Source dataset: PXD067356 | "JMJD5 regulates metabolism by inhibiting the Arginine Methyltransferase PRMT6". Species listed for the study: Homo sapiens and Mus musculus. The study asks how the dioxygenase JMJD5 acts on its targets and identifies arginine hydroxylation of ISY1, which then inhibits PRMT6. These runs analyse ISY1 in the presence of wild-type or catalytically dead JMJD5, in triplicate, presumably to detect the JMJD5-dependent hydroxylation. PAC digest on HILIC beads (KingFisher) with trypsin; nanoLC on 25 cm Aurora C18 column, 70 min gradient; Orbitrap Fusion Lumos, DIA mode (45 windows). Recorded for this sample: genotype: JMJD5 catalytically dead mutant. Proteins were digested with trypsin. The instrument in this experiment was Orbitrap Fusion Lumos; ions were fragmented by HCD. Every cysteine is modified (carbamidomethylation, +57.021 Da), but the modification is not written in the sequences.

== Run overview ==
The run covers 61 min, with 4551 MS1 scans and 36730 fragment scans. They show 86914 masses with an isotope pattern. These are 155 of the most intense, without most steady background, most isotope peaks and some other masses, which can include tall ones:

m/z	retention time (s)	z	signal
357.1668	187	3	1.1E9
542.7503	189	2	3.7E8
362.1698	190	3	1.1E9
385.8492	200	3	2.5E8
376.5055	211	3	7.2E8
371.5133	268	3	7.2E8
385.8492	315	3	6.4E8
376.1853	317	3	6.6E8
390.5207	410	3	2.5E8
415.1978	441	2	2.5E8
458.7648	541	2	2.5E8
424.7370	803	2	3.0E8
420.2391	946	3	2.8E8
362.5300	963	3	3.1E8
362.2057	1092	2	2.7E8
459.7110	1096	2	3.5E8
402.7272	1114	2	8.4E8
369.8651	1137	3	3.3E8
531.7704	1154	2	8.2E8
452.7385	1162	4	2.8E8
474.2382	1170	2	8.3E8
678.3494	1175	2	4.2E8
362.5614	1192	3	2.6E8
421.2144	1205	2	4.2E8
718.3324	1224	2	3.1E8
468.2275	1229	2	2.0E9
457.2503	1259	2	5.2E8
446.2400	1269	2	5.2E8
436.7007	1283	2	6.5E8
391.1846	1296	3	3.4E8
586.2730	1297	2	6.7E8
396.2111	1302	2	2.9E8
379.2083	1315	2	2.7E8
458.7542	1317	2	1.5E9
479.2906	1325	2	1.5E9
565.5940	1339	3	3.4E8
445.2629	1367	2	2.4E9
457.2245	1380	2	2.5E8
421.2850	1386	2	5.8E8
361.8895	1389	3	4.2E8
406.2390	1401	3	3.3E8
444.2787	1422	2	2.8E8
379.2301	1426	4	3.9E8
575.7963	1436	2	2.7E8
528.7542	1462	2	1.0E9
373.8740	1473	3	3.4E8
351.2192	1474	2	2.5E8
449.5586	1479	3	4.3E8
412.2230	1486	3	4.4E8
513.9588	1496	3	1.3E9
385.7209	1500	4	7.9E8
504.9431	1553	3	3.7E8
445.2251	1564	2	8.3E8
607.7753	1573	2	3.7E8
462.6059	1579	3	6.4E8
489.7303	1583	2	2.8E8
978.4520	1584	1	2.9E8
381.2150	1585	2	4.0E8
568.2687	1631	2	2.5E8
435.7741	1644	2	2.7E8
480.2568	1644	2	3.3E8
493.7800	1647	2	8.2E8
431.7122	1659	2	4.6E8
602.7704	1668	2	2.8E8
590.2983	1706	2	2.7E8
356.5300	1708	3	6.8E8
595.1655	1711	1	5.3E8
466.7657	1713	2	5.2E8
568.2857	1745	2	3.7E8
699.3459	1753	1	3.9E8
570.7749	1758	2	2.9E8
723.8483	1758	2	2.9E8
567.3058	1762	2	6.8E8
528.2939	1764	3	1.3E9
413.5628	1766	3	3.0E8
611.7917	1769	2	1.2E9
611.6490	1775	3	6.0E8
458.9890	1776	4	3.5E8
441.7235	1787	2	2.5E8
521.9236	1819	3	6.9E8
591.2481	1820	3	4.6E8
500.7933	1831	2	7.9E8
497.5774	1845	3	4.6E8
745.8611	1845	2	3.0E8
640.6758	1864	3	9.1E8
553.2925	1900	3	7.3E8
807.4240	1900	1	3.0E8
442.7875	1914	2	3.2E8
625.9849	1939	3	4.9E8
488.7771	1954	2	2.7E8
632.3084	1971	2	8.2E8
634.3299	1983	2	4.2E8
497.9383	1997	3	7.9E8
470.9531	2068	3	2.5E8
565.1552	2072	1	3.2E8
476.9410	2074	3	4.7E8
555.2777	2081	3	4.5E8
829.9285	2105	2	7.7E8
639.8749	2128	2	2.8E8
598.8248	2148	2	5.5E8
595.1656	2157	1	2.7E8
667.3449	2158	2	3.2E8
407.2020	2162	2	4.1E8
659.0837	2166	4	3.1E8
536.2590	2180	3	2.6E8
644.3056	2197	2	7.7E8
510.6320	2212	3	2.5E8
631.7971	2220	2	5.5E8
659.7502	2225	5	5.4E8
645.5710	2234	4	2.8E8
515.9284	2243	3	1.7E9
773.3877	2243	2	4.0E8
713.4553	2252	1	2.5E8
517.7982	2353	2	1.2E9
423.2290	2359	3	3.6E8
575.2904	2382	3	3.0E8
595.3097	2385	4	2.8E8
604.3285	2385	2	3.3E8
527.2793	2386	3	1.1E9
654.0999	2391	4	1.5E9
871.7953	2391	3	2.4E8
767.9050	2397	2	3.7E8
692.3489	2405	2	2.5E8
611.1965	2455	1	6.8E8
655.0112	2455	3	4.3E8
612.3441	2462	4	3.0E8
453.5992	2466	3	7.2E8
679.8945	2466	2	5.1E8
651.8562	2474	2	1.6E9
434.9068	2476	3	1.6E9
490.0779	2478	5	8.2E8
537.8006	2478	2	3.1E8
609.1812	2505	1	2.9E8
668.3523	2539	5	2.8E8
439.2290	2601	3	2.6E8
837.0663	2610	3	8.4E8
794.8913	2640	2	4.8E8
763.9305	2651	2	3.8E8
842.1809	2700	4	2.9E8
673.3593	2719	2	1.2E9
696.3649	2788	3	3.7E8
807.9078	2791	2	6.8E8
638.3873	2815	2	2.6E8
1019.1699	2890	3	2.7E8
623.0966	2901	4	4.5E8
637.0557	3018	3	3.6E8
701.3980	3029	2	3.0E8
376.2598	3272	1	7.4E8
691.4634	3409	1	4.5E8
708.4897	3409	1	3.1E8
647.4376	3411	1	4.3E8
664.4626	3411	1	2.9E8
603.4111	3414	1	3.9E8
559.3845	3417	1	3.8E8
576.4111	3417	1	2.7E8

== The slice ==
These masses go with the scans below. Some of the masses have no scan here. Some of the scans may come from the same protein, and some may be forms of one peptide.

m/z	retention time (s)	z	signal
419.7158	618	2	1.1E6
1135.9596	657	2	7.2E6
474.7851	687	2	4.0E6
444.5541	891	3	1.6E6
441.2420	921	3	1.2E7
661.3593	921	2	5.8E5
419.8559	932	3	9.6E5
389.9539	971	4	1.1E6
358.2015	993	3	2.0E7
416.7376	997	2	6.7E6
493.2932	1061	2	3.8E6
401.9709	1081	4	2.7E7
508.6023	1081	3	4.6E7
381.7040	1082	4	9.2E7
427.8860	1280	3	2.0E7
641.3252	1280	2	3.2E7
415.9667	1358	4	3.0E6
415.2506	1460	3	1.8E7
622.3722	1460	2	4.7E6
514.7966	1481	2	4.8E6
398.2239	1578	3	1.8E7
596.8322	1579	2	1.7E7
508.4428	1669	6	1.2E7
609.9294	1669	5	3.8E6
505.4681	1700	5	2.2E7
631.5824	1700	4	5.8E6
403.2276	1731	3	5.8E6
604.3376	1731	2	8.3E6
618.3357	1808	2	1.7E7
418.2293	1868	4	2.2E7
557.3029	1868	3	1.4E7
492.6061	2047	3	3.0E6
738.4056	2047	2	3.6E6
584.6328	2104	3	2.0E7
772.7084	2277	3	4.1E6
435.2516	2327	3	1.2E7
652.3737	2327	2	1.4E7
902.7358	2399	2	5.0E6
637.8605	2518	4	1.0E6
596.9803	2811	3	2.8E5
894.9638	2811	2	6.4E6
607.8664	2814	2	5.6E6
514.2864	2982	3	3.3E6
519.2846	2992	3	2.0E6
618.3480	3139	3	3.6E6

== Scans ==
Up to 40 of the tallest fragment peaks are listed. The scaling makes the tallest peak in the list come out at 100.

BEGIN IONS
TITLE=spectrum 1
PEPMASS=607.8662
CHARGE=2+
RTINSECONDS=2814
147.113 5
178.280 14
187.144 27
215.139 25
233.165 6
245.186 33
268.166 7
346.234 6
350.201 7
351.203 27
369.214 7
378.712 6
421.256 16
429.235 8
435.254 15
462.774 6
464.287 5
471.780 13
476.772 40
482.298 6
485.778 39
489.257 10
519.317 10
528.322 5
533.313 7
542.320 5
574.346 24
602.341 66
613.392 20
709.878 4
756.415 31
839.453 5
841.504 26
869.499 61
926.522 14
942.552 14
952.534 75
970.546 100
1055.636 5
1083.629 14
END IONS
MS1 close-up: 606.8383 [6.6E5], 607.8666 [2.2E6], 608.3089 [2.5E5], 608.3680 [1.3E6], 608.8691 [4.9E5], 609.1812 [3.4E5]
Putative IDs:
1. AFRNIPGITLL: very strong
Protein: Large ribosomal subunit protein uL4 (RPL4, P36578)
Identified fragments:
- internal-IT-CO, 187.144
- internal-IT, 215.139
- y2, 245.186
- internal-IPG, 268.166
- y3, 346.234
- b6++, 350.201
- internal-PGIT, 369.214
- b7++, 378.712
- b8++, 435.254
- b9-H2O++, 476.772
- internal-PGITL, 482.298
- b9++, 485.778
- b4, 489.257
- b10-H2O++, 533.313
- b10++, 542.320
- a5, 574.346
- b5, 602.341
- y6, 613.392
- b7, 756.415
- a8, 841.504
- b8, 869.499
- a9, 942.552
- b9-H2O, 952.534
- b9, 970.546
- a10, 1055.636
- b10, 1083.629

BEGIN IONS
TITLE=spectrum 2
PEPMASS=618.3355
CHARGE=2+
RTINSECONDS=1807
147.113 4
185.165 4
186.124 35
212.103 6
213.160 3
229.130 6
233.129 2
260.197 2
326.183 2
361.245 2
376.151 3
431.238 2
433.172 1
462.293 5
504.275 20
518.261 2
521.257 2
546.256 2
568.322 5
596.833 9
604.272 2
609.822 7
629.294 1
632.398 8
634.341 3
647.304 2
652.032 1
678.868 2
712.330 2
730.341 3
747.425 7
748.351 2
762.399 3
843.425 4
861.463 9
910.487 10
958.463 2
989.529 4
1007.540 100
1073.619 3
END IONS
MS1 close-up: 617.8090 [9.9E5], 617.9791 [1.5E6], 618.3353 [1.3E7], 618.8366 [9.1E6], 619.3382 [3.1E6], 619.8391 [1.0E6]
Putative IDs:
1. [+43.0058]-GKPYDGITTIK: strong
Protein: Nuclear receptor corepressor 1 (NCOR1, O75376)
Identified fragments:
- y1, 147.113
- b2-NH3, 212.103
- b2, 229.130
- y2, 260.197
- b3, 326.183
- y3, 361.245
- internal-PYD, 376.151
- internal-PYDG, 433.172
- y4, 462.293
- y9++, 504.275
- internal-PYDGI, 546.256
- y10++, 568.322
- b5, 604.272
- prec-NH3++, 609.822
- y6, 632.398
- internal-PYDGIT, 647.304
- y7, 747.425
- y8, 910.487
- b9-H2O, 958.463
- y9-H2O, 989.529
- y9, 1007.540

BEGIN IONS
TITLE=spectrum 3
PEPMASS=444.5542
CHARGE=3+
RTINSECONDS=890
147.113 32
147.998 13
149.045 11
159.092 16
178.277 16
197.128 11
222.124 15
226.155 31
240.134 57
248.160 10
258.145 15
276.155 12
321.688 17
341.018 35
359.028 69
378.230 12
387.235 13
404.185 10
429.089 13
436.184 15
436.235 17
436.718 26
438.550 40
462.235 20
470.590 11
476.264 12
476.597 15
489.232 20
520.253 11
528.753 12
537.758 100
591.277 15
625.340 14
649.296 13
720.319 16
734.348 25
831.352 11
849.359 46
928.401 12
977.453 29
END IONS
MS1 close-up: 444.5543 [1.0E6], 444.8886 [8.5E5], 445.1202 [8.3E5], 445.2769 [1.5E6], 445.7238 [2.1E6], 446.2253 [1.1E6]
Putative IDs:
1. EKPKEEEWEK: very strong
Protein: Serrate RNA effector molecule homolog (SRRT, Q9BXP5)
Identified fragments:
- y1, 147.113
- imm(W), 159.092
- internal-KP, 226.155
- b2-H2O, 240.134
- b2, 258.145
- y2, 276.155
- prec-H2O+++, 438.550
- y3, 462.235
- y7++, 489.232
- b8++, 528.753
- y8++, 537.758
- y4, 591.277
- y5, 720.319
- y6-H2O, 831.352
- y6, 849.359
- y7, 977.453

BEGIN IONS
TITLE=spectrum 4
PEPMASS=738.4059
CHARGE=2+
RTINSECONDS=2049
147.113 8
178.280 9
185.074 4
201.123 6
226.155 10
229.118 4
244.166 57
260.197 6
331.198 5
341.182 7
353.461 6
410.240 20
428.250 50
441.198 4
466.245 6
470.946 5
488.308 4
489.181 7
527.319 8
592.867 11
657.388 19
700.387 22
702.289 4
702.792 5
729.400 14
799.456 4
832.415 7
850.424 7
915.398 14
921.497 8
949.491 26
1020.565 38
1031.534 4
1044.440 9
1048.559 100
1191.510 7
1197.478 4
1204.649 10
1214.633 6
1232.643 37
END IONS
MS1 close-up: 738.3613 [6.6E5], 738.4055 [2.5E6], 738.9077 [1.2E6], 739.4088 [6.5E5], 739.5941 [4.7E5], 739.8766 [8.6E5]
Putative IDs:
1. RIMNTFSVVPSPK: very strong
Protein: Tubulin beta chain (TUBB, P07437) (or a close relative)
Identified fragments:
- y1, 147.113
- y2-H2O, 226.155
- y2, 244.166
- y3, 331.198
- y4-H2O, 410.240
- y4, 428.250
- b8-H2O++, 466.245
- y5, 527.319
- prec-H2O++, 729.400
- b7-H2O, 832.415
- b7, 850.424
- a8, 921.497
- b8, 949.491
- a9, 1020.565
- b9-NH3, 1031.534
- b9, 1048.559
- a11, 1204.649
- b11-H2O, 1214.633
- b11, 1232.643

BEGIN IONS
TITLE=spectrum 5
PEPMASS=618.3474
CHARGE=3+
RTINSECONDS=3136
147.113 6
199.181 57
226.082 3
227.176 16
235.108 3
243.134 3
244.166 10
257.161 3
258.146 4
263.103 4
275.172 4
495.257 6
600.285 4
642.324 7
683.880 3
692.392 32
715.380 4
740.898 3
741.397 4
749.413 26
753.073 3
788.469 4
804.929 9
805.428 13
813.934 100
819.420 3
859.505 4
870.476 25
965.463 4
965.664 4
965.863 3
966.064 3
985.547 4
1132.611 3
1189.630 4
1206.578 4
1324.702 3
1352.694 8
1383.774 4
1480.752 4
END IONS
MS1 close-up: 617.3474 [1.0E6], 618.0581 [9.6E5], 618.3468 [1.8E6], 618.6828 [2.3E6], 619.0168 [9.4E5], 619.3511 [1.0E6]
Putative IDs:
1. LIENPLLRYVFGYQK: very strong
Protein: SHC SH2 domain-binding protein 1 (SHCBP1, Q8NEM2)
Identified fragments:
- y1, 147.113
- a2, 199.181
- b2, 227.176
- internal-IE, 243.134
- y2-H2O, 257.161
- y2-NH3, 258.146
- y2, 275.172
- y4, 495.257
- y5, 642.324
- y11-NH3++, 683.880
- y11++, 692.392
- y12-NH3++, 740.898
- y6, 741.397
- y12++, 749.413
- y13-H2O++, 804.929
- y13-NH3++, 805.428
- y13++, 813.934
- y14++, 870.476
- y11, 1383.774

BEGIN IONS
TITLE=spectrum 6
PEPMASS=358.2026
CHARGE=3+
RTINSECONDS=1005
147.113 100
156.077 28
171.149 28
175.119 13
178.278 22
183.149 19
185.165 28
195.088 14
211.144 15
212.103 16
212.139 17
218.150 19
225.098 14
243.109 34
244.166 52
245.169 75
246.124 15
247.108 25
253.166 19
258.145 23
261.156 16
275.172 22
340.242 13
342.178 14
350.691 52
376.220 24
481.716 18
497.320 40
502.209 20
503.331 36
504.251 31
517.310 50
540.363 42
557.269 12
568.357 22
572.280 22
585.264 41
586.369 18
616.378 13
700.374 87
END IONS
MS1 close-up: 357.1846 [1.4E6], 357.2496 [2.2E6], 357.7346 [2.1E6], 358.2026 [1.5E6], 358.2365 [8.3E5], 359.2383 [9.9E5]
Putative IDs: no peptide assigned

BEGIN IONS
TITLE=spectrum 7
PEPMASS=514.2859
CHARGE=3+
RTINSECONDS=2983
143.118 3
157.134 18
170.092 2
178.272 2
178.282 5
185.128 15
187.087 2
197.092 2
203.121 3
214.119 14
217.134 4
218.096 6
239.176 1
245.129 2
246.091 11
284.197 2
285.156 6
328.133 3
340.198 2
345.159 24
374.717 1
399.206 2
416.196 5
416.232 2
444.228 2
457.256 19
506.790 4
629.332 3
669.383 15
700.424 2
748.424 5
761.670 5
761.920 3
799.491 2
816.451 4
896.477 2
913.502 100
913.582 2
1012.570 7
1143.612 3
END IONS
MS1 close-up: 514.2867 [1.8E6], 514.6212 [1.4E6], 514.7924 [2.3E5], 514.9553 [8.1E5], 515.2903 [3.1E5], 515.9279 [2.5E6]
Putative IDs:
1. LAVNMVPFPRLHF: very strong
Protein: Tubulin beta chain (TUBB, P07437) (or a close relative)
Identified fragments:
- a2, 157.134
- b2, 185.128
- internal-VN, 214.119
- internal-PF-CO, 217.134
- internal-NM-CO, 218.096
- internal-PF, 245.129
- internal-NM, 246.091
- b3, 284.197
- internal-AVN, 285.156
- internal-VNM, 345.159
- internal-AVNM, 416.196
- y3, 416.232
- internal-VNMV, 444.228
- y7++, 457.256
- y8++, 506.790
- y10++, 629.332
- y5, 669.383
- internal-PFPRLH, 748.424
- y6, 816.451
- y7-NH3, 896.477
- y7, 913.502
- y8, 1012.570
- y9, 1143.612

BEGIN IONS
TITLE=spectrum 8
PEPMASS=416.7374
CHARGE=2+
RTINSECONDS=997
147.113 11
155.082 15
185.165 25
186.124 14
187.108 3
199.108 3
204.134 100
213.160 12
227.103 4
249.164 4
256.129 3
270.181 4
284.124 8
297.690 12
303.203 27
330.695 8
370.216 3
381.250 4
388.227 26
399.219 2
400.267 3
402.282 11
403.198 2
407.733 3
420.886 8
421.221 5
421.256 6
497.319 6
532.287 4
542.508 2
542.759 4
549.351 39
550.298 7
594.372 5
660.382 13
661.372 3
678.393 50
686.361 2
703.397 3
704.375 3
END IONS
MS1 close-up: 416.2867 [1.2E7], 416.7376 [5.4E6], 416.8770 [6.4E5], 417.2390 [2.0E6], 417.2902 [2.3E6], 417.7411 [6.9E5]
Putative IDs:
1. GPEFVRK: very strong
Protein: Serrate RNA effector molecule homolog (SRRT, Q9BXP5)
Identified fragments:
- y1, 147.113
- b2, 155.082
- internal-PE-CO, 199.108
- internal-PE, 227.103
- a3, 256.129
- b3, 284.124
- y5-H2O++, 330.695
- y6++, 388.227
- y3, 402.282
- prec-H2O++, 407.733
- internal-EFVR, 532.287
- y4, 549.351
- y5-H2O, 660.382
- y5-NH3, 661.372
- y5, 678.393
- b6, 686.361

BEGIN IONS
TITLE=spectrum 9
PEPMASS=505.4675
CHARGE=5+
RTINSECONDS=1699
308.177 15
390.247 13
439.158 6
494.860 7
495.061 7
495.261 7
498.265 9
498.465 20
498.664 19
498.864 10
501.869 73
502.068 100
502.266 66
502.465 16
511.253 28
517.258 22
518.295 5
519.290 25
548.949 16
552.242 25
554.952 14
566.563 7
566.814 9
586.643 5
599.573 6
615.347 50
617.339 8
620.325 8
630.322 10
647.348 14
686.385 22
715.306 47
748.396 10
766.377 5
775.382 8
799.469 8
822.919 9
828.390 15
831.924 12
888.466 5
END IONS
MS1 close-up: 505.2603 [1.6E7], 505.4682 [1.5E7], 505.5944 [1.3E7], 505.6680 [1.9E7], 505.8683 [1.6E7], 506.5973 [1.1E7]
Putative IDs:
1. EMGRSIHEIPRQDILTQESRK: strong
Protein: Nuclear receptor corepressor 1 (NCOR1, O75376)
Identified fragments:
- y3, 390.247
- prec-H2O^5, 501.869
- prec-NH3^5, 502.068
- y4-NH3, 502.266
- b13+++, 517.258
- y4, 519.290
- b14+++, 554.952
- y15+++, 617.339
- y5-NH3, 630.322
- y5, 647.348
- y6, 748.396
- b13-H2O++, 766.377
- b13++, 775.382
- b14-H2O++, 822.919
- b14++, 831.924
- b15++, 888.466
Looks chimeric with: HGDEIYIAPSGVQK (3+, m/z 505.26): b4 439.158, y5 518.295, b5 552.242, y6 615.347, y7 686.385, b6 715.306, y8 799.469, b7 828.390

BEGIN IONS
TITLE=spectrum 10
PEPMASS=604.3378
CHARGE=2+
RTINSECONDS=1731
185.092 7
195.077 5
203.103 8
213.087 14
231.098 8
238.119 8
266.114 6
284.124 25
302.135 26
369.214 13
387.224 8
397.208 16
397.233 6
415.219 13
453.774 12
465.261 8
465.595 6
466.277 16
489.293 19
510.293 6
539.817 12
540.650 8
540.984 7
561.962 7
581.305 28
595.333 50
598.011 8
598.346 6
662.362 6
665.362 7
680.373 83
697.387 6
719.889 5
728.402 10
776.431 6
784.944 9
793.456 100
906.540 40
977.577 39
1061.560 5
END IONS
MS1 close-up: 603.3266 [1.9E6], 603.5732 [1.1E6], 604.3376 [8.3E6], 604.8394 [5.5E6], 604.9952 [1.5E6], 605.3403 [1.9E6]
Putative IDs:
1. ETALLVDRYK: very strong
Protein: Cleavage stimulation factor subunit 3 (CSTF3, Q12996)
Identified fragments:
- a2, 203.103
- b2-H2O, 213.087
- b2, 231.098
- b3-H2O, 284.124
- b3, 302.135
- a4, 387.224
- b4-H2O, 397.208
- y6++, 397.233
- b4, 415.219
- y7++, 453.774
- y3, 466.277
- y8++, 489.293
- b5-H2O, 510.293
- y9++, 539.817
- y4, 581.305
- prec-H2O++, 595.333
- y5-H2O, 662.362
- y5, 680.373
- y6-NH3, 776.431
- y6, 793.456
- y7, 906.540
- y8, 977.577
- b9, 1061.560

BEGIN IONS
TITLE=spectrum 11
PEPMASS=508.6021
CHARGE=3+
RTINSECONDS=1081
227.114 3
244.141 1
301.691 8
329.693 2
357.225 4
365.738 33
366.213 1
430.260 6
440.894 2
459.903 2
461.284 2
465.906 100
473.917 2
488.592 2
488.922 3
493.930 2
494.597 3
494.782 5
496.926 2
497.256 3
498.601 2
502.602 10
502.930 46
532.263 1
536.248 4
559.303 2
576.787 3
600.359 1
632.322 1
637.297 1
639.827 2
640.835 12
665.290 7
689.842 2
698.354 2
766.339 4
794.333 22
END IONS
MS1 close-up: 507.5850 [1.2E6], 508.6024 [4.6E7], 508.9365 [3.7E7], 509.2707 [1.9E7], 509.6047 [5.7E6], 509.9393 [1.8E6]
Putative IDs:
1. SRYEEELRTRGK: very strong
Protein: Nuclear receptor corepressor 1 (NCOR1, O75376)
Identified fragments:
- b2-NH3, 227.114
- b2, 244.141
- y6-NH3++, 357.225
- y6++, 365.738
- y7++, 430.260
- y4, 461.284
- y8++, 494.782
- prec-H2O+++, 502.602
- prec-NH3+++, 502.930
- b8++, 532.263
- b4, 536.248
- y9++, 559.303
- y5-NH3, 600.359
- y10-NH3++, 632.322
- a5, 637.297
- y10++, 640.835
- b5, 665.290
- a6, 766.339
- b6, 794.333

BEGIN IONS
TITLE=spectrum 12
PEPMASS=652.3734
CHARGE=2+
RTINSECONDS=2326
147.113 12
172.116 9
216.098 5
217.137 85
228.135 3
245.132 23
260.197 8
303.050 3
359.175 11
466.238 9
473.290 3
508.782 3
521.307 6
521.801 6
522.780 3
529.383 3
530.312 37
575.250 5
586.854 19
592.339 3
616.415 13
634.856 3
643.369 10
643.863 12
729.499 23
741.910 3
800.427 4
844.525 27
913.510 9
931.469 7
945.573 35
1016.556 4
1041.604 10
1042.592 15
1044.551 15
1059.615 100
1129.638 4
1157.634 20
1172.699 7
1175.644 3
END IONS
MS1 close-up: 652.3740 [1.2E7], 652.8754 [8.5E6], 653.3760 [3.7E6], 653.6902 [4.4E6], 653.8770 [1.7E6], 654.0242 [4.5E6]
Putative IDs:
1. MINTDLSRILK: very strong
Protein: Large ribosomal subunit protein uL4 (RPL4, P36578)
Identified fragments:
- y1, 147.113
- internal-NT, 216.098
- a2, 217.137
- internal-IN, 228.135
- b2, 245.132
- y2, 260.197
- b3, 359.175
- b8++, 466.238
- y8++, 473.290
- y9-H2O++, 521.307
- y9-NH3++, 521.801
- b9++, 522.780
- y4, 529.383
- y9++, 530.312
- b5, 575.250
- y10++, 586.854
- y5, 616.415
- prec-H2O++, 643.369
- prec-NH3++, 643.863
- y6, 729.499
- y7, 844.525
- b8, 931.469
- y8, 945.573
- a9, 1016.556
- y9-H2O, 1041.604
- y9-NH3, 1042.592
- b9, 1044.551
- y9, 1059.615
- a10, 1129.638
- b10, 1157.634
- y10, 1172.699

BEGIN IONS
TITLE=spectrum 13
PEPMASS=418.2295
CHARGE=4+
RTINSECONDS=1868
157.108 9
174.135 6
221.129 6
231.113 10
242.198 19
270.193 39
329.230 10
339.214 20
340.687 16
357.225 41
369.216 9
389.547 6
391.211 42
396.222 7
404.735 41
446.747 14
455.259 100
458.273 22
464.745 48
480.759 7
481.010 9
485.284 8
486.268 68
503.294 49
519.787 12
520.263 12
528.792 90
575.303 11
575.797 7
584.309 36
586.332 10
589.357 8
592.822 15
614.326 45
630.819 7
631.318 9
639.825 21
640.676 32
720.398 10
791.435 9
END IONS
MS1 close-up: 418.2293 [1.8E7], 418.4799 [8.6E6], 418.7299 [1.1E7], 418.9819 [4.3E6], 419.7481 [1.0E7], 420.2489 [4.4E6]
Putative IDs:
1. RISEQFTAMFRRK: very strong
Protein: Tubulin beta chain (TUBB, P07437) (or a close relative)
Identified fragments:
- a2, 242.198
- b2, 270.193
- a3, 329.230
- b3-H2O, 339.214
- b3, 357.225
- y5++, 369.216
- y6-NH3++, 396.222
- y6++, 404.735
- y7-NH3++, 446.747
- y7++, 455.259
- a4, 458.273
- b4, 486.268
- y8-H2O++, 519.787
- y8++, 528.792
- y9-NH3++, 584.309
- a5, 586.332
- y4-NH3, 589.357
- y9++, 592.822
- b5, 614.326
- y5-NH3, 720.398
- y6-NH3, 791.435

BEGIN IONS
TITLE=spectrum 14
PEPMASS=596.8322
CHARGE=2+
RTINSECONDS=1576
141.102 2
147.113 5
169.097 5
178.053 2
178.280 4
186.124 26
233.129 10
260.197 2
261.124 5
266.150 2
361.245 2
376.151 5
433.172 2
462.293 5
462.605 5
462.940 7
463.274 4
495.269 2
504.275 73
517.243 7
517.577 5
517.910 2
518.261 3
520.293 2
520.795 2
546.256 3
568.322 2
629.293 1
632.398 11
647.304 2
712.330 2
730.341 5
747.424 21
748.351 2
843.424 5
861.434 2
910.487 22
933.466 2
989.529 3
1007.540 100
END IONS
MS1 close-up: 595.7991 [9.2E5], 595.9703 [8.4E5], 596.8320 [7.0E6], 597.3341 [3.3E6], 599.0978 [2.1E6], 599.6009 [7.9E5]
Relative to scan 2, the neutral mass is about 43.01 Da lighter. Recurring here: scan 2's y3, y4, y6, y7, y8, y9, y9++ and y10++. Moved by the same mass: that scan's b2 to 186.124.
Putative IDs:
1. GKPYDGITTIK: very strong
Protein: Nuclear receptor corepressor 1 (NCOR1, O75376)
Identified fragments:
- y1, 147.113
- b2-NH3, 169.097
- b2, 186.124
- internal-PY-CO, 233.129
- y2, 260.197
- internal-PY, 261.124
- b3-NH3, 266.150
- y3, 361.245
- internal-PYD, 376.151
- internal-PYDG, 433.172
- y4, 462.293
- y9-H2O++, 495.269
- y9++, 504.275
- internal-PYDGI, 546.256
- y10++, 568.322
- y6, 632.398
- internal-PYDGIT, 647.304
- y7, 747.424
- y8, 910.487
- b9, 933.466
- y9-H2O, 989.529
- y9, 1007.540

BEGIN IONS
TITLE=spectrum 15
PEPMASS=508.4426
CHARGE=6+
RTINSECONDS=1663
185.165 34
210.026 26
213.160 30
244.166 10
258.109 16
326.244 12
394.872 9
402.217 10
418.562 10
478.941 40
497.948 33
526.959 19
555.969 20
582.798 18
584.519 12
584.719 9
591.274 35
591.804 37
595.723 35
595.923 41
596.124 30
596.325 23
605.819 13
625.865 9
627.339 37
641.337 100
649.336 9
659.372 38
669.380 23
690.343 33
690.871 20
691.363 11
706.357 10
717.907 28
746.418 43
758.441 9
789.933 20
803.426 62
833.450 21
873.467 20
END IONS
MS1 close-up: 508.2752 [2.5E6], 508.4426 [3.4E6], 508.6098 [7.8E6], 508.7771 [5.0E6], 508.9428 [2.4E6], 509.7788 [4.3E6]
Putative IDs:
1. AGETVRSRHTSVVSSGPSVLRSTLHEAPK: strong
Protein: Nuclear receptor corepressor 1 (NCOR1, O75376)
Identified fragments:
- internal-VL-CO, 185.165
- internal-VL, 213.160
- y2, 244.166
- b3, 258.109
- b11+++, 394.872
- y13+++, 478.941
- y14+++, 497.948
- y15+++, 526.959
- y16+++, 555.969
- b11-H2O++, 582.798
- b11++, 591.804
- y11++, 625.865
- b12++, 641.337
- y12++, 669.380
- b13++, 690.871
- y13++, 717.907
- y14++, 746.418
- y15++, 789.933
- y16++, 833.450

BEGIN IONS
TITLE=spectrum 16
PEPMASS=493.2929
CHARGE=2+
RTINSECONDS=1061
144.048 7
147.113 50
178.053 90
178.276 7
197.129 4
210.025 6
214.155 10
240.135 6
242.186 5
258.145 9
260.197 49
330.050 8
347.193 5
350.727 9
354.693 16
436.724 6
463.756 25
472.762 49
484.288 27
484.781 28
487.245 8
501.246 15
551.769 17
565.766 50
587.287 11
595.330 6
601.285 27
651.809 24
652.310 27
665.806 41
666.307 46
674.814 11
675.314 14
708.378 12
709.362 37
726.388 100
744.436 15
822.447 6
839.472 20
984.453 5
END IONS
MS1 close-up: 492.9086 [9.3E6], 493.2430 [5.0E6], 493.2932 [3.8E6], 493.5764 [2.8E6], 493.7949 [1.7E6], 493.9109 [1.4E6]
Putative IDs:
1. QIVRNDIK: strong
Protein: Serrate RNA effector molecule homolog (SRRT, Q9BXP5)
Identified fragments:
- y1, 147.113
- a2, 214.155
- y2-H2O, 242.186
- y2, 260.197
- b6-H2O++, 354.693
- prec-H2O++, 484.288
- prec-NH3++, 484.781
- b6-H2O, 708.378
- b6-NH3, 709.362
- b6, 726.388
- y6, 744.436
- b7-NH3, 822.447
- b7, 839.472

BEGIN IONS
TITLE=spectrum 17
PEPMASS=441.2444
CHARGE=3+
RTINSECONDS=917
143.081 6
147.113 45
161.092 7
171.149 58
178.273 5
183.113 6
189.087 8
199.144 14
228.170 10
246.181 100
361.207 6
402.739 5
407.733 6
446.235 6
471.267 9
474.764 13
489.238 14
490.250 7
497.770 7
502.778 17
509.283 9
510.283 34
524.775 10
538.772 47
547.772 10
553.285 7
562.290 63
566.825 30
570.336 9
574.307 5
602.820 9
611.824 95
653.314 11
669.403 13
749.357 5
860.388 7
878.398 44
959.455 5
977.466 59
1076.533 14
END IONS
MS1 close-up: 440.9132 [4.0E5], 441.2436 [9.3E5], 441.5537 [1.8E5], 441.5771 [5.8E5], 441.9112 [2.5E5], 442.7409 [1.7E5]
Putative IDs:
1. VVERGKYEDVK: strong
Protein: Nuclear receptor corepressor 1 (NCOR1, O75376)
Identified fragments:
- y1, 147.113
- a2, 171.149
- b2, 199.144
- y2-H2O, 228.170
- y2, 246.181
- y3, 361.207
- b7-H2O++, 407.733
- internal-ERGK, 471.267
- y4, 490.250
- y8++, 497.770
- b9++, 538.772
- y9-H2O++, 553.285
- y9++, 562.290
- y10-H2O++, 602.820
- y10++, 611.824
- y5, 653.314
- b6, 669.403
- b9, 1076.533

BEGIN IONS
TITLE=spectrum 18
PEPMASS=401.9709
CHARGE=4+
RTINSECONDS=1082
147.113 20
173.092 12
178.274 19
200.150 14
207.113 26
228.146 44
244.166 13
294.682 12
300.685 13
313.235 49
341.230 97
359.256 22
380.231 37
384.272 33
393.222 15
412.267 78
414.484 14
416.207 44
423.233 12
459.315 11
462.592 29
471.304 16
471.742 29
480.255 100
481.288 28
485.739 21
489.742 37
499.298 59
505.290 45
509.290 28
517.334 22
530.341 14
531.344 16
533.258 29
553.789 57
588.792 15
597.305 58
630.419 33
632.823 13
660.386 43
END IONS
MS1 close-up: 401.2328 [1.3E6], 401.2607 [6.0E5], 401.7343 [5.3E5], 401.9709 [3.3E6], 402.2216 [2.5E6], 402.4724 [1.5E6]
Putative IDs:
1. RALASFNQEERRK: very strong
Protein: NF-kappa-B-activating protein (NKAP, Q8N5F7) (or a close relative)
Identified fragments:
- y1, 147.113
- a2, 200.150
- b2, 228.146
- y4++, 294.682
- a3, 313.235
- b3, 341.230
- a4, 384.272
- b4, 412.267
- y6++, 423.233
- y3, 459.315
- a5, 471.304
- y7-NH3++, 471.742
- y7++, 480.255
- b5-H2O, 481.288
- b5, 499.298
- y8++, 553.789
- y9-NH3++, 588.792
- y9++, 597.305
- y10++, 632.823

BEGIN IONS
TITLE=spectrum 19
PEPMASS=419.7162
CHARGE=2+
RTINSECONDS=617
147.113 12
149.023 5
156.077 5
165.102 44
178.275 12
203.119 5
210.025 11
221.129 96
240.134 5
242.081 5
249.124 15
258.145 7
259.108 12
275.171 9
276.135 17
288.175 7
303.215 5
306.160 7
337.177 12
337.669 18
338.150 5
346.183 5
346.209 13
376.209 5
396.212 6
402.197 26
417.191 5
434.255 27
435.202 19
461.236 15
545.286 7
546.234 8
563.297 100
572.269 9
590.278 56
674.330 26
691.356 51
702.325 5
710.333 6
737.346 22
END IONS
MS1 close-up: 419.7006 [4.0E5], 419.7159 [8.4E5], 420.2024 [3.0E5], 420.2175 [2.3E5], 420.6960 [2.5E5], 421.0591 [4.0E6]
Putative IDs: unidentified

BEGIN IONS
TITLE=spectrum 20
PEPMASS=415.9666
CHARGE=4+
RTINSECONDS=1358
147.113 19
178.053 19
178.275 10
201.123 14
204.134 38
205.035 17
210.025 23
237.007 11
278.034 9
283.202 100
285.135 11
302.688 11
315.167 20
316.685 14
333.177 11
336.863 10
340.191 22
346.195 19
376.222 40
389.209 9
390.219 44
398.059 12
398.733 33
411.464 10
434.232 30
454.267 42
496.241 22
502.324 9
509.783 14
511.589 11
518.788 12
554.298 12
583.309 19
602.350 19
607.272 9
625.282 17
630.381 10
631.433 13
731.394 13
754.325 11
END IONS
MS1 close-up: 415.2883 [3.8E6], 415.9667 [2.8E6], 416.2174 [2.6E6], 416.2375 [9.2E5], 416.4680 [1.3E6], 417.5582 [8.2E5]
Putative IDs:
1. RRFTAFKEEYEGK: very strong
Protein: Cleavage stimulation factor subunit 3 (CSTF3, Q12996)
Identified fragments:
- y1, 147.113
- y2, 204.134
- y3-H2O, 315.167
- b5++, 316.685
- y3, 333.177
- b8+++, 346.195
- b9+++, 389.209
- b6++, 390.219
- prec-H2O++++, 411.464
- b7++, 454.267
- y4, 496.241
- b8-H2O++, 509.783
- b8++, 518.788
- b9++, 583.309
- y5-H2O, 607.272
- y5, 625.282
- y6, 754.325

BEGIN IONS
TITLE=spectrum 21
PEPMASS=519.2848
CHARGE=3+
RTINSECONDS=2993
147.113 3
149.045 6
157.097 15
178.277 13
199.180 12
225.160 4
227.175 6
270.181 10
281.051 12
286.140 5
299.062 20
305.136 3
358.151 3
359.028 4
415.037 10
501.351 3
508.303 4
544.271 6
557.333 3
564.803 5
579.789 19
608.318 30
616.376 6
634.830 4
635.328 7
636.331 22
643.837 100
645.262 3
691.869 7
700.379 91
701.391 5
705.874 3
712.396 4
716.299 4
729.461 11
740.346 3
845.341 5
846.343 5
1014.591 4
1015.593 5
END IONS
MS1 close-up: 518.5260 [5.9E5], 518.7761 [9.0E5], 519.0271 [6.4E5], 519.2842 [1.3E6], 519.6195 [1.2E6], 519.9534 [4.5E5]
Putative IDs:
1. [+43.0058]-ILASFREMVYRK: weak
Protein: NF-kappa-B-activating protein (NKAP, Q8N5F7) (or a close relative), if the peptide is right
Identified fragments:
- y1, 147.113
- b1, 157.097
- b2, 270.181
- y8++, 564.803
- y9++, 608.318
- y10-H2O++, 634.830
- y10-NH3++, 635.328
- y10++, 643.837
- y11-NH3++, 691.869
- y11++, 700.379

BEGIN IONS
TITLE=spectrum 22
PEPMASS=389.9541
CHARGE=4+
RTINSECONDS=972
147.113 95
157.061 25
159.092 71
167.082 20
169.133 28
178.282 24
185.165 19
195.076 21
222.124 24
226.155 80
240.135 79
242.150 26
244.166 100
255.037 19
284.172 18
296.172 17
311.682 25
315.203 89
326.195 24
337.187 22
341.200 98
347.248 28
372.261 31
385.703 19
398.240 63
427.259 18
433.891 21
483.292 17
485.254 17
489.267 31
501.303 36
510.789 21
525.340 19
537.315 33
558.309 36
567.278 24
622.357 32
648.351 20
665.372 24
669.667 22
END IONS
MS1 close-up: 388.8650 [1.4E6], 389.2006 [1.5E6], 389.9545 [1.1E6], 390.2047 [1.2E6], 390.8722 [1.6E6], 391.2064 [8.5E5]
Compared with scan 3, the neutral mass is about 225.15 Da heavier. The peaks in common include scan 3's y1. Moved by the same mass: that scan's b2 to 483.292 (b4 here), y2 to 501.303 (y4 here).
Putative IDs:
1. EKPKEEEWEKPK: very strong
Protein: Serrate RNA effector molecule homolog (SRRT, Q9BXP5)
Identified fragments:
- y1, 147.113
- imm(W), 159.092
- y2-H2O, 226.155
- b2-H2O, 240.135
- b4++, 242.150
- y2, 244.166
- b3-H2O, 337.187
- y3, 372.261
- y10+++, 433.891
- b4, 483.292
- y4, 501.303

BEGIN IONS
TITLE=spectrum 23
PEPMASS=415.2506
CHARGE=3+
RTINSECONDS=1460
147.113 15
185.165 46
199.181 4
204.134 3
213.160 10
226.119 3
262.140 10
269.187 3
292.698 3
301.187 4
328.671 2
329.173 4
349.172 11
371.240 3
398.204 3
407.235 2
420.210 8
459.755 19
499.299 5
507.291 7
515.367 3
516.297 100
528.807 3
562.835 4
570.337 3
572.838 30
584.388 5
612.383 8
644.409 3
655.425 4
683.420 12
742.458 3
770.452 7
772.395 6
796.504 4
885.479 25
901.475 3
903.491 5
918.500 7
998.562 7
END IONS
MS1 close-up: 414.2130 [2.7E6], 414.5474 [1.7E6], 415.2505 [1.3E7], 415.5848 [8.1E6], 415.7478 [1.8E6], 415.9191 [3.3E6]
Putative IDs:
1. VIITRQIASDK: very strong
Protein: Nuclear receptor corepressor 1 (NCOR1, O75376)
Identified fragments:
- y1, 147.113
- a2, 185.165
- b2, 213.160
- y2, 262.140
- y3, 349.172
- internal-ITR, 371.240
- y4, 420.210
- y8++, 459.755
- internal-ITRQ, 499.299
- y9-H2O++, 507.291
- y9++, 516.297
- y10++, 572.838
- y8-NH3, 901.475
- y8, 918.500

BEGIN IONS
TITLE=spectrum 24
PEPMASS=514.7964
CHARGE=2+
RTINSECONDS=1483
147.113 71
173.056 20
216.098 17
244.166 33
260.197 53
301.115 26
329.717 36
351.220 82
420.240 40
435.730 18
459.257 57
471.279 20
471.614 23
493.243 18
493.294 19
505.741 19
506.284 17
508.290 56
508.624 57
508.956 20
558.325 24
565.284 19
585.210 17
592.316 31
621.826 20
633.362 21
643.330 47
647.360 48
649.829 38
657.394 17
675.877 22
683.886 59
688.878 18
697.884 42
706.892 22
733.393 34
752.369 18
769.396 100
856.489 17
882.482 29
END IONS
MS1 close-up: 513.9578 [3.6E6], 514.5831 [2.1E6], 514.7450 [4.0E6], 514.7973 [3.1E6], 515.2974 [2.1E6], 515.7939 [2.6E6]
Putative IDs: no confident match

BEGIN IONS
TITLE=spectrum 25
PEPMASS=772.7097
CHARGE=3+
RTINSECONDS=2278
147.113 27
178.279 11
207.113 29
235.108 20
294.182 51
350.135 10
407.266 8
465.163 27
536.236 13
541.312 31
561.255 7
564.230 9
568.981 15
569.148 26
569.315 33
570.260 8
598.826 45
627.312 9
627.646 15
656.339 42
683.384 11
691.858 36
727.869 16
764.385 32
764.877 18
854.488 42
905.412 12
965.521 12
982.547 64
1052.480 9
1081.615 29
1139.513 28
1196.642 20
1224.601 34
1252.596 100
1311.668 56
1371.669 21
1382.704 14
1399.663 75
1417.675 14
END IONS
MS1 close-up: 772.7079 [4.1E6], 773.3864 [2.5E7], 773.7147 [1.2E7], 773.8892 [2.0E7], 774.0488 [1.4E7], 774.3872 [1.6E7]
Putative IDs: unidentified

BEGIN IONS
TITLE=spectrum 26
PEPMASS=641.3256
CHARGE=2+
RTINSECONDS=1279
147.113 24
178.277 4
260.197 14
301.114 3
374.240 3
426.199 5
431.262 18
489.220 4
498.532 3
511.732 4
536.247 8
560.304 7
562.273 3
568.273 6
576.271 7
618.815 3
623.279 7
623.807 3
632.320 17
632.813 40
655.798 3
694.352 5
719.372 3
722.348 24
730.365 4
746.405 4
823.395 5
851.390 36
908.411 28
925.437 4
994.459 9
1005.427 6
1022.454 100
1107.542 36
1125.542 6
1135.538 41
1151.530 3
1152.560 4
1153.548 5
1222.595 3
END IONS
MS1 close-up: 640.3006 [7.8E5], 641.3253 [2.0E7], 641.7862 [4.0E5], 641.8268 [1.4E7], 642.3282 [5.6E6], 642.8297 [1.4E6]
Putative IDs:
1. RSYESVEGNIK: very strong
Protein: Nuclear receptor corepressor 1 (NCOR1, O75376)
Identified fragments:
- y1, 147.113
- y2, 260.197
- internal-EGN, 301.114
- y3, 374.240
- b7++, 426.199
- y4, 431.262
- b9++, 511.732
- b4, 536.247
- y5, 560.304
- b10++, 568.273
- b5, 623.279
- prec-H2O++, 632.320
- prec-NH3++, 632.813
- a6, 694.352
- b6, 722.348
- y7, 746.405
- a7, 823.395
- b7, 851.390
- b8, 908.411
- a9, 994.459
- b9-NH3, 1005.427
- b9, 1022.454
- y10-H2O, 1107.542
- y10, 1125.542
- b10, 1135.538

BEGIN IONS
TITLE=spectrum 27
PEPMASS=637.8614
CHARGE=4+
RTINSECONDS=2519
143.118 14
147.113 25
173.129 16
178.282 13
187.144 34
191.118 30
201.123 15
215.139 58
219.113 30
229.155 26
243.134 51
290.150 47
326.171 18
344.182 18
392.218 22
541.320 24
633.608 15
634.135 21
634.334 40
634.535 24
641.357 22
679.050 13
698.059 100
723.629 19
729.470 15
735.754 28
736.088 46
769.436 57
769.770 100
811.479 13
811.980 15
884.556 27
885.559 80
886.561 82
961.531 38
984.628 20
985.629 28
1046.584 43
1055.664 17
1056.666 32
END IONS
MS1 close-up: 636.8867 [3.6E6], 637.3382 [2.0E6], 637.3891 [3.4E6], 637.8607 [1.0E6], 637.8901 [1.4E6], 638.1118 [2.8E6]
Putative IDs:
1. LETLGINADIRGISSDQLHRVLK: strong
Protein: Cilium assembly protein DZIP1 (DZIP1, Q86YF9)
Identified fragments:
- y1, 147.113
- a2, 215.139
- b2, 243.134
- b3-H2O, 326.171
- b3, 344.182
- y14+++, 541.320
- prec-NH3++++, 633.608
- y17+++, 641.357
- y18+++, 679.050
- y19+++, 698.059
- y20+++, 735.754
- y20+++ isotope, 736.088
- y21+++, 769.436
- y21+++ isotope, 769.770
- y14++, 811.479
- y14++ isotope, 811.980
- y17++, 961.531
- y19++, 1046.584

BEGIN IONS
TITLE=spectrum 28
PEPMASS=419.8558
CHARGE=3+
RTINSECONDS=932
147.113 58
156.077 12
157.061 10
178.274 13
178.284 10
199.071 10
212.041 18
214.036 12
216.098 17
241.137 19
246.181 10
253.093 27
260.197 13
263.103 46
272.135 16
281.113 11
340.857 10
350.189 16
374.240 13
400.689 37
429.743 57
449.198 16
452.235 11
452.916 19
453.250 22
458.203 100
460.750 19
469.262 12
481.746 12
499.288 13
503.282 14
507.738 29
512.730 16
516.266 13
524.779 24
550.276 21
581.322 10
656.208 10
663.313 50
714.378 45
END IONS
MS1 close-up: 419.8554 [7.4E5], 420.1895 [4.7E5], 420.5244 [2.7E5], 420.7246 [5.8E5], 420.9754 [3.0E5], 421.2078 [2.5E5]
Putative IDs:
1. NEVDHCENLK: very strong
Protein: Transmembrane protein 131-like (TMEM131L, A2VDJ0)
Identified fragments:
- y1, 147.113
- a2, 216.098
- y2, 260.197
- y3, 374.240
- y6++, 400.689
- y7-H2O++, 449.198
- y7++, 458.203
- y4, 503.282
- y8++, 507.738
- y5, 663.313

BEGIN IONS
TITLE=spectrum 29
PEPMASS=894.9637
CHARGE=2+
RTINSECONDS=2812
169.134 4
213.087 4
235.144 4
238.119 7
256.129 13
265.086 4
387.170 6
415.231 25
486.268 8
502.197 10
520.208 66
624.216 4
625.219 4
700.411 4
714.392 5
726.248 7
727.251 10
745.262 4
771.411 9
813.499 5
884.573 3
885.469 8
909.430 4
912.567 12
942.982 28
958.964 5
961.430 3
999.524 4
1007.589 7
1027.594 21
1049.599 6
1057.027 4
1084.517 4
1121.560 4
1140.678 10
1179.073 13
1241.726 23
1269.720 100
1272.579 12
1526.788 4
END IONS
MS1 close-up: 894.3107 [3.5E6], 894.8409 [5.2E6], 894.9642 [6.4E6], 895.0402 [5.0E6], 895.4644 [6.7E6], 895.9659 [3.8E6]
Putative IDs:
1. YVPRAILVDLEPGTMD: very strong
Protein: Tubulin beta chain (TUBB, P07437) (or a close relative)
Identified fragments:
- a2, 235.144
- internal-PGT-H2O, 238.119
- internal-PGT, 256.129
- y2, 265.086
- internal-PGTM, 387.170
- y5-H2O, 502.197
- y5, 520.208
- b6, 700.411
- b7, 813.499
- a8, 884.573
- b8, 912.567
- b9, 1027.594
- b10, 1140.678
- a11, 1241.726
- b11, 1269.720
- y14, 1526.788

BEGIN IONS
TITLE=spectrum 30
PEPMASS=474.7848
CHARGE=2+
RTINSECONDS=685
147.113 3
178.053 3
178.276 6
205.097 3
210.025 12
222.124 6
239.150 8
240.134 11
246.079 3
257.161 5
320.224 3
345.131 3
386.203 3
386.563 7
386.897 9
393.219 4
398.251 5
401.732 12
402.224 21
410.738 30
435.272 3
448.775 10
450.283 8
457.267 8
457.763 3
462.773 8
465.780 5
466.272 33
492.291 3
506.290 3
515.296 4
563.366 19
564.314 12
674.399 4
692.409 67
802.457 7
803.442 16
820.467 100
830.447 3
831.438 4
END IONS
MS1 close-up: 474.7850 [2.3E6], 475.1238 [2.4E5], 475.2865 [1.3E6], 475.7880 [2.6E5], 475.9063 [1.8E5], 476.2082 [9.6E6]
Putative IDs:
1. KQEIFRK: very strong
Protein: Nuclear receptor corepressor 1 (NCOR1, O75376)
Identified fragments:
- y1, 147.113
- b2-H2O, 239.150
- b2-NH3, 240.134
- b2, 257.161
- b3, 386.203
- b6-NH3++, 393.219
- b6++, 401.732
- y6-NH3++, 402.224
- y6++, 410.738
- y3, 450.283
- prec-H2O++, 465.780
- prec-NH3++, 466.272
- y4, 563.366
- y5-H2O, 674.399
- y5, 692.409
- b6, 802.457
- y6-NH3, 803.442
- y6, 820.467

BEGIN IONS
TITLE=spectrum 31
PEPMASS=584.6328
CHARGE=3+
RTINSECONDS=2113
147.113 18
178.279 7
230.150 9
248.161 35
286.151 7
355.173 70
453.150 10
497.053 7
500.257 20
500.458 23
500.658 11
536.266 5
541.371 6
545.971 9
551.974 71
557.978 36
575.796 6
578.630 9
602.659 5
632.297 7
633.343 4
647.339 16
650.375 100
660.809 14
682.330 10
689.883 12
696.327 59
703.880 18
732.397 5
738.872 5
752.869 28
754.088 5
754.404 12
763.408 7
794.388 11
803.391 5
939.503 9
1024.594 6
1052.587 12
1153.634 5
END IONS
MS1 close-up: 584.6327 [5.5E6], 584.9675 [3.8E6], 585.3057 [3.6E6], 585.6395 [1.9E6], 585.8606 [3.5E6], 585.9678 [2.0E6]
Putative IDs:
1. RES[+79.9663]PPIRAFEGAITK: very strong
Protein: Nuclear receptor corepressor 1 (NCOR1, O75376)
Identified fragments:
- y1, 147.113
- y2-H2O, 230.150
- y2, 248.161
- b2, 286.151
- b3-H3PO4, 355.173
- b3, 453.150
- prec-H3PO4+++, 551.974
- prec-H2O+++, 578.630
- b10++, 632.297
- b12-H3PO4++, 647.339
- y12++, 650.375
- b11++, 660.809
- b12++, 696.327
- b13-H3PO4++, 703.880
- b13++, 752.869
- b14-H3PO4++, 754.404
- b14-H2O++, 794.388
- b14++, 803.391

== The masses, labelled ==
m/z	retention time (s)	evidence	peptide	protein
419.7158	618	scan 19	not assigned	-
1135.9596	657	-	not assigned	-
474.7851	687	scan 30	KQEIFRK	NCOR1
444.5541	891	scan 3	EKPKEEEWEK	SRRT
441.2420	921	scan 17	VVERGKYEDVK	NCOR1
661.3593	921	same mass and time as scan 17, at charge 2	VVERGKYEDVK	NCOR1
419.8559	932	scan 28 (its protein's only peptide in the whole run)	NEVDHCENLK	TMEM131L (rests on one peptide)
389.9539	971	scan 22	EKPKEEEWEKPK	SRRT
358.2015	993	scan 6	not assigned	-
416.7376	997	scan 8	GPEFVRK	SRRT
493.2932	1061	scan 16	QIVRNDIK	SRRT
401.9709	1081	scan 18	RALASFNQEERRK	NKAP (or a close relative)
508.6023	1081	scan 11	SRYEEELRTRGK	NCOR1
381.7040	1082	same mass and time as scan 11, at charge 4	SRYEEELRTRGK	NCOR1
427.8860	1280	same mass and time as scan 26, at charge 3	RSYESVEGNIK	NCOR1
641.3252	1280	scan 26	RSYESVEGNIK	NCOR1
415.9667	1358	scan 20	RRFTAFKEEYEGK	CSTF3
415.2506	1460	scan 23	VIITRQIASDK	NCOR1
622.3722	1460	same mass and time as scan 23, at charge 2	VIITRQIASDK	NCOR1
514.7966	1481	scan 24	not assigned	-
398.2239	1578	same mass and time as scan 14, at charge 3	GKPYDGITTIK	NCOR1
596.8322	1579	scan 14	GKPYDGITTIK	NCOR1
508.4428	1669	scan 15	AGETVRSRHTSVVSSGPSVLRSTLHEAPK	NCOR1
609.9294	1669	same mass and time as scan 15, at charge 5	AGETVRSRHTSVVSSGPSVLRSTLHEAPK	NCOR1
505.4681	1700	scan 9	EMGRSIHEIPRQDILTQESRK	NCOR1
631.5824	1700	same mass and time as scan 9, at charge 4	EMGRSIHEIPRQDILTQESRK	NCOR1
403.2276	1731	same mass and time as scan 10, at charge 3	ETALLVDRYK	CSTF3
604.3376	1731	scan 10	ETALLVDRYK	CSTF3
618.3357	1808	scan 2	[+43.0058]-GKPYDGITTIK	NCOR1
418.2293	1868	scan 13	RISEQFTAMFRRK	TUBB (or a close relative)
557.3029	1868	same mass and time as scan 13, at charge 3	RISEQFTAMFRRK	TUBB (or a close relative)
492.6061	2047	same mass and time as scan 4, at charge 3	RIMNTFSVVPSPK	TUBB (or a close relative)
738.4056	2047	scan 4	RIMNTFSVVPSPK	TUBB (or a close relative)
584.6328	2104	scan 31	RES[+79.9663]PPIRAFEGAITK	NCOR1
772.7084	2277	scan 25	not assigned	-
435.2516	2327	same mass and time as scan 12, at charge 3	MINTDLSRILK	RPL4
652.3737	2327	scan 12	MINTDLSRILK	RPL4
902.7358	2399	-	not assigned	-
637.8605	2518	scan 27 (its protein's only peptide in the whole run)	LETLGINADIRGISSDQLHRVLK	DZIP1 (rests on one peptide)
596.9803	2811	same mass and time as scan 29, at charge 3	YVPRAILVDLEPGTMD	TUBB (or a close relative)
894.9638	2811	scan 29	YVPRAILVDLEPGTMD	TUBB (or a close relative)
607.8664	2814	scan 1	AFRNIPGITLL	RPL4
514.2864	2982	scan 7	LAVNMVPFPRLHF	TUBB (or a close relative)
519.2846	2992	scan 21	[+43.0058]-ILASFREMVYRK (only a guess)	NKAP (or a close relative), if the peptide is right
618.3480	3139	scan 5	LIENPLLRYVFGYQK	SHCBP1

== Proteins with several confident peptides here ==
- Scans 1 and 12: 2 peptides of Large ribosomal subunit protein uL4 (RPL4, P36578). These scans cover residues 220-230 and 284-294 of its 427 residues.
- Scans 2, 9, 11, 14, 15, 17, 23, 26, 30 and 31: 9 peptides of Nuclear receptor corepressor 1 (NCOR1, O75376). These scans cover residues 1245-1255, 1320-1366, 1429-1468, 1913-1924, 1935-1945 and 2209-2215 of its 2440 residues.
- Scans 3, 8, 16 and 22: 4 peptides of Serrate RNA effector molecule homolog (SRRT, Q9BXP5). These scans cover residues 394-405, 515-522 and 724-730 of its 876 residues.
- Scans 4, 7, 13 and 29: 4 peptides of Tubulin beta chain (TUBB, P07437). These scans cover residues 59-74, 162-174, 253-265 and 380-392 of its 444 residues. Each could also come from a close relative.
- Scans 10 and 20: 2 peptides of Cleavage stimulation factor subunit 3 (CSTF3, Q12996). These scans cover residues 507-529 of its 717 residues.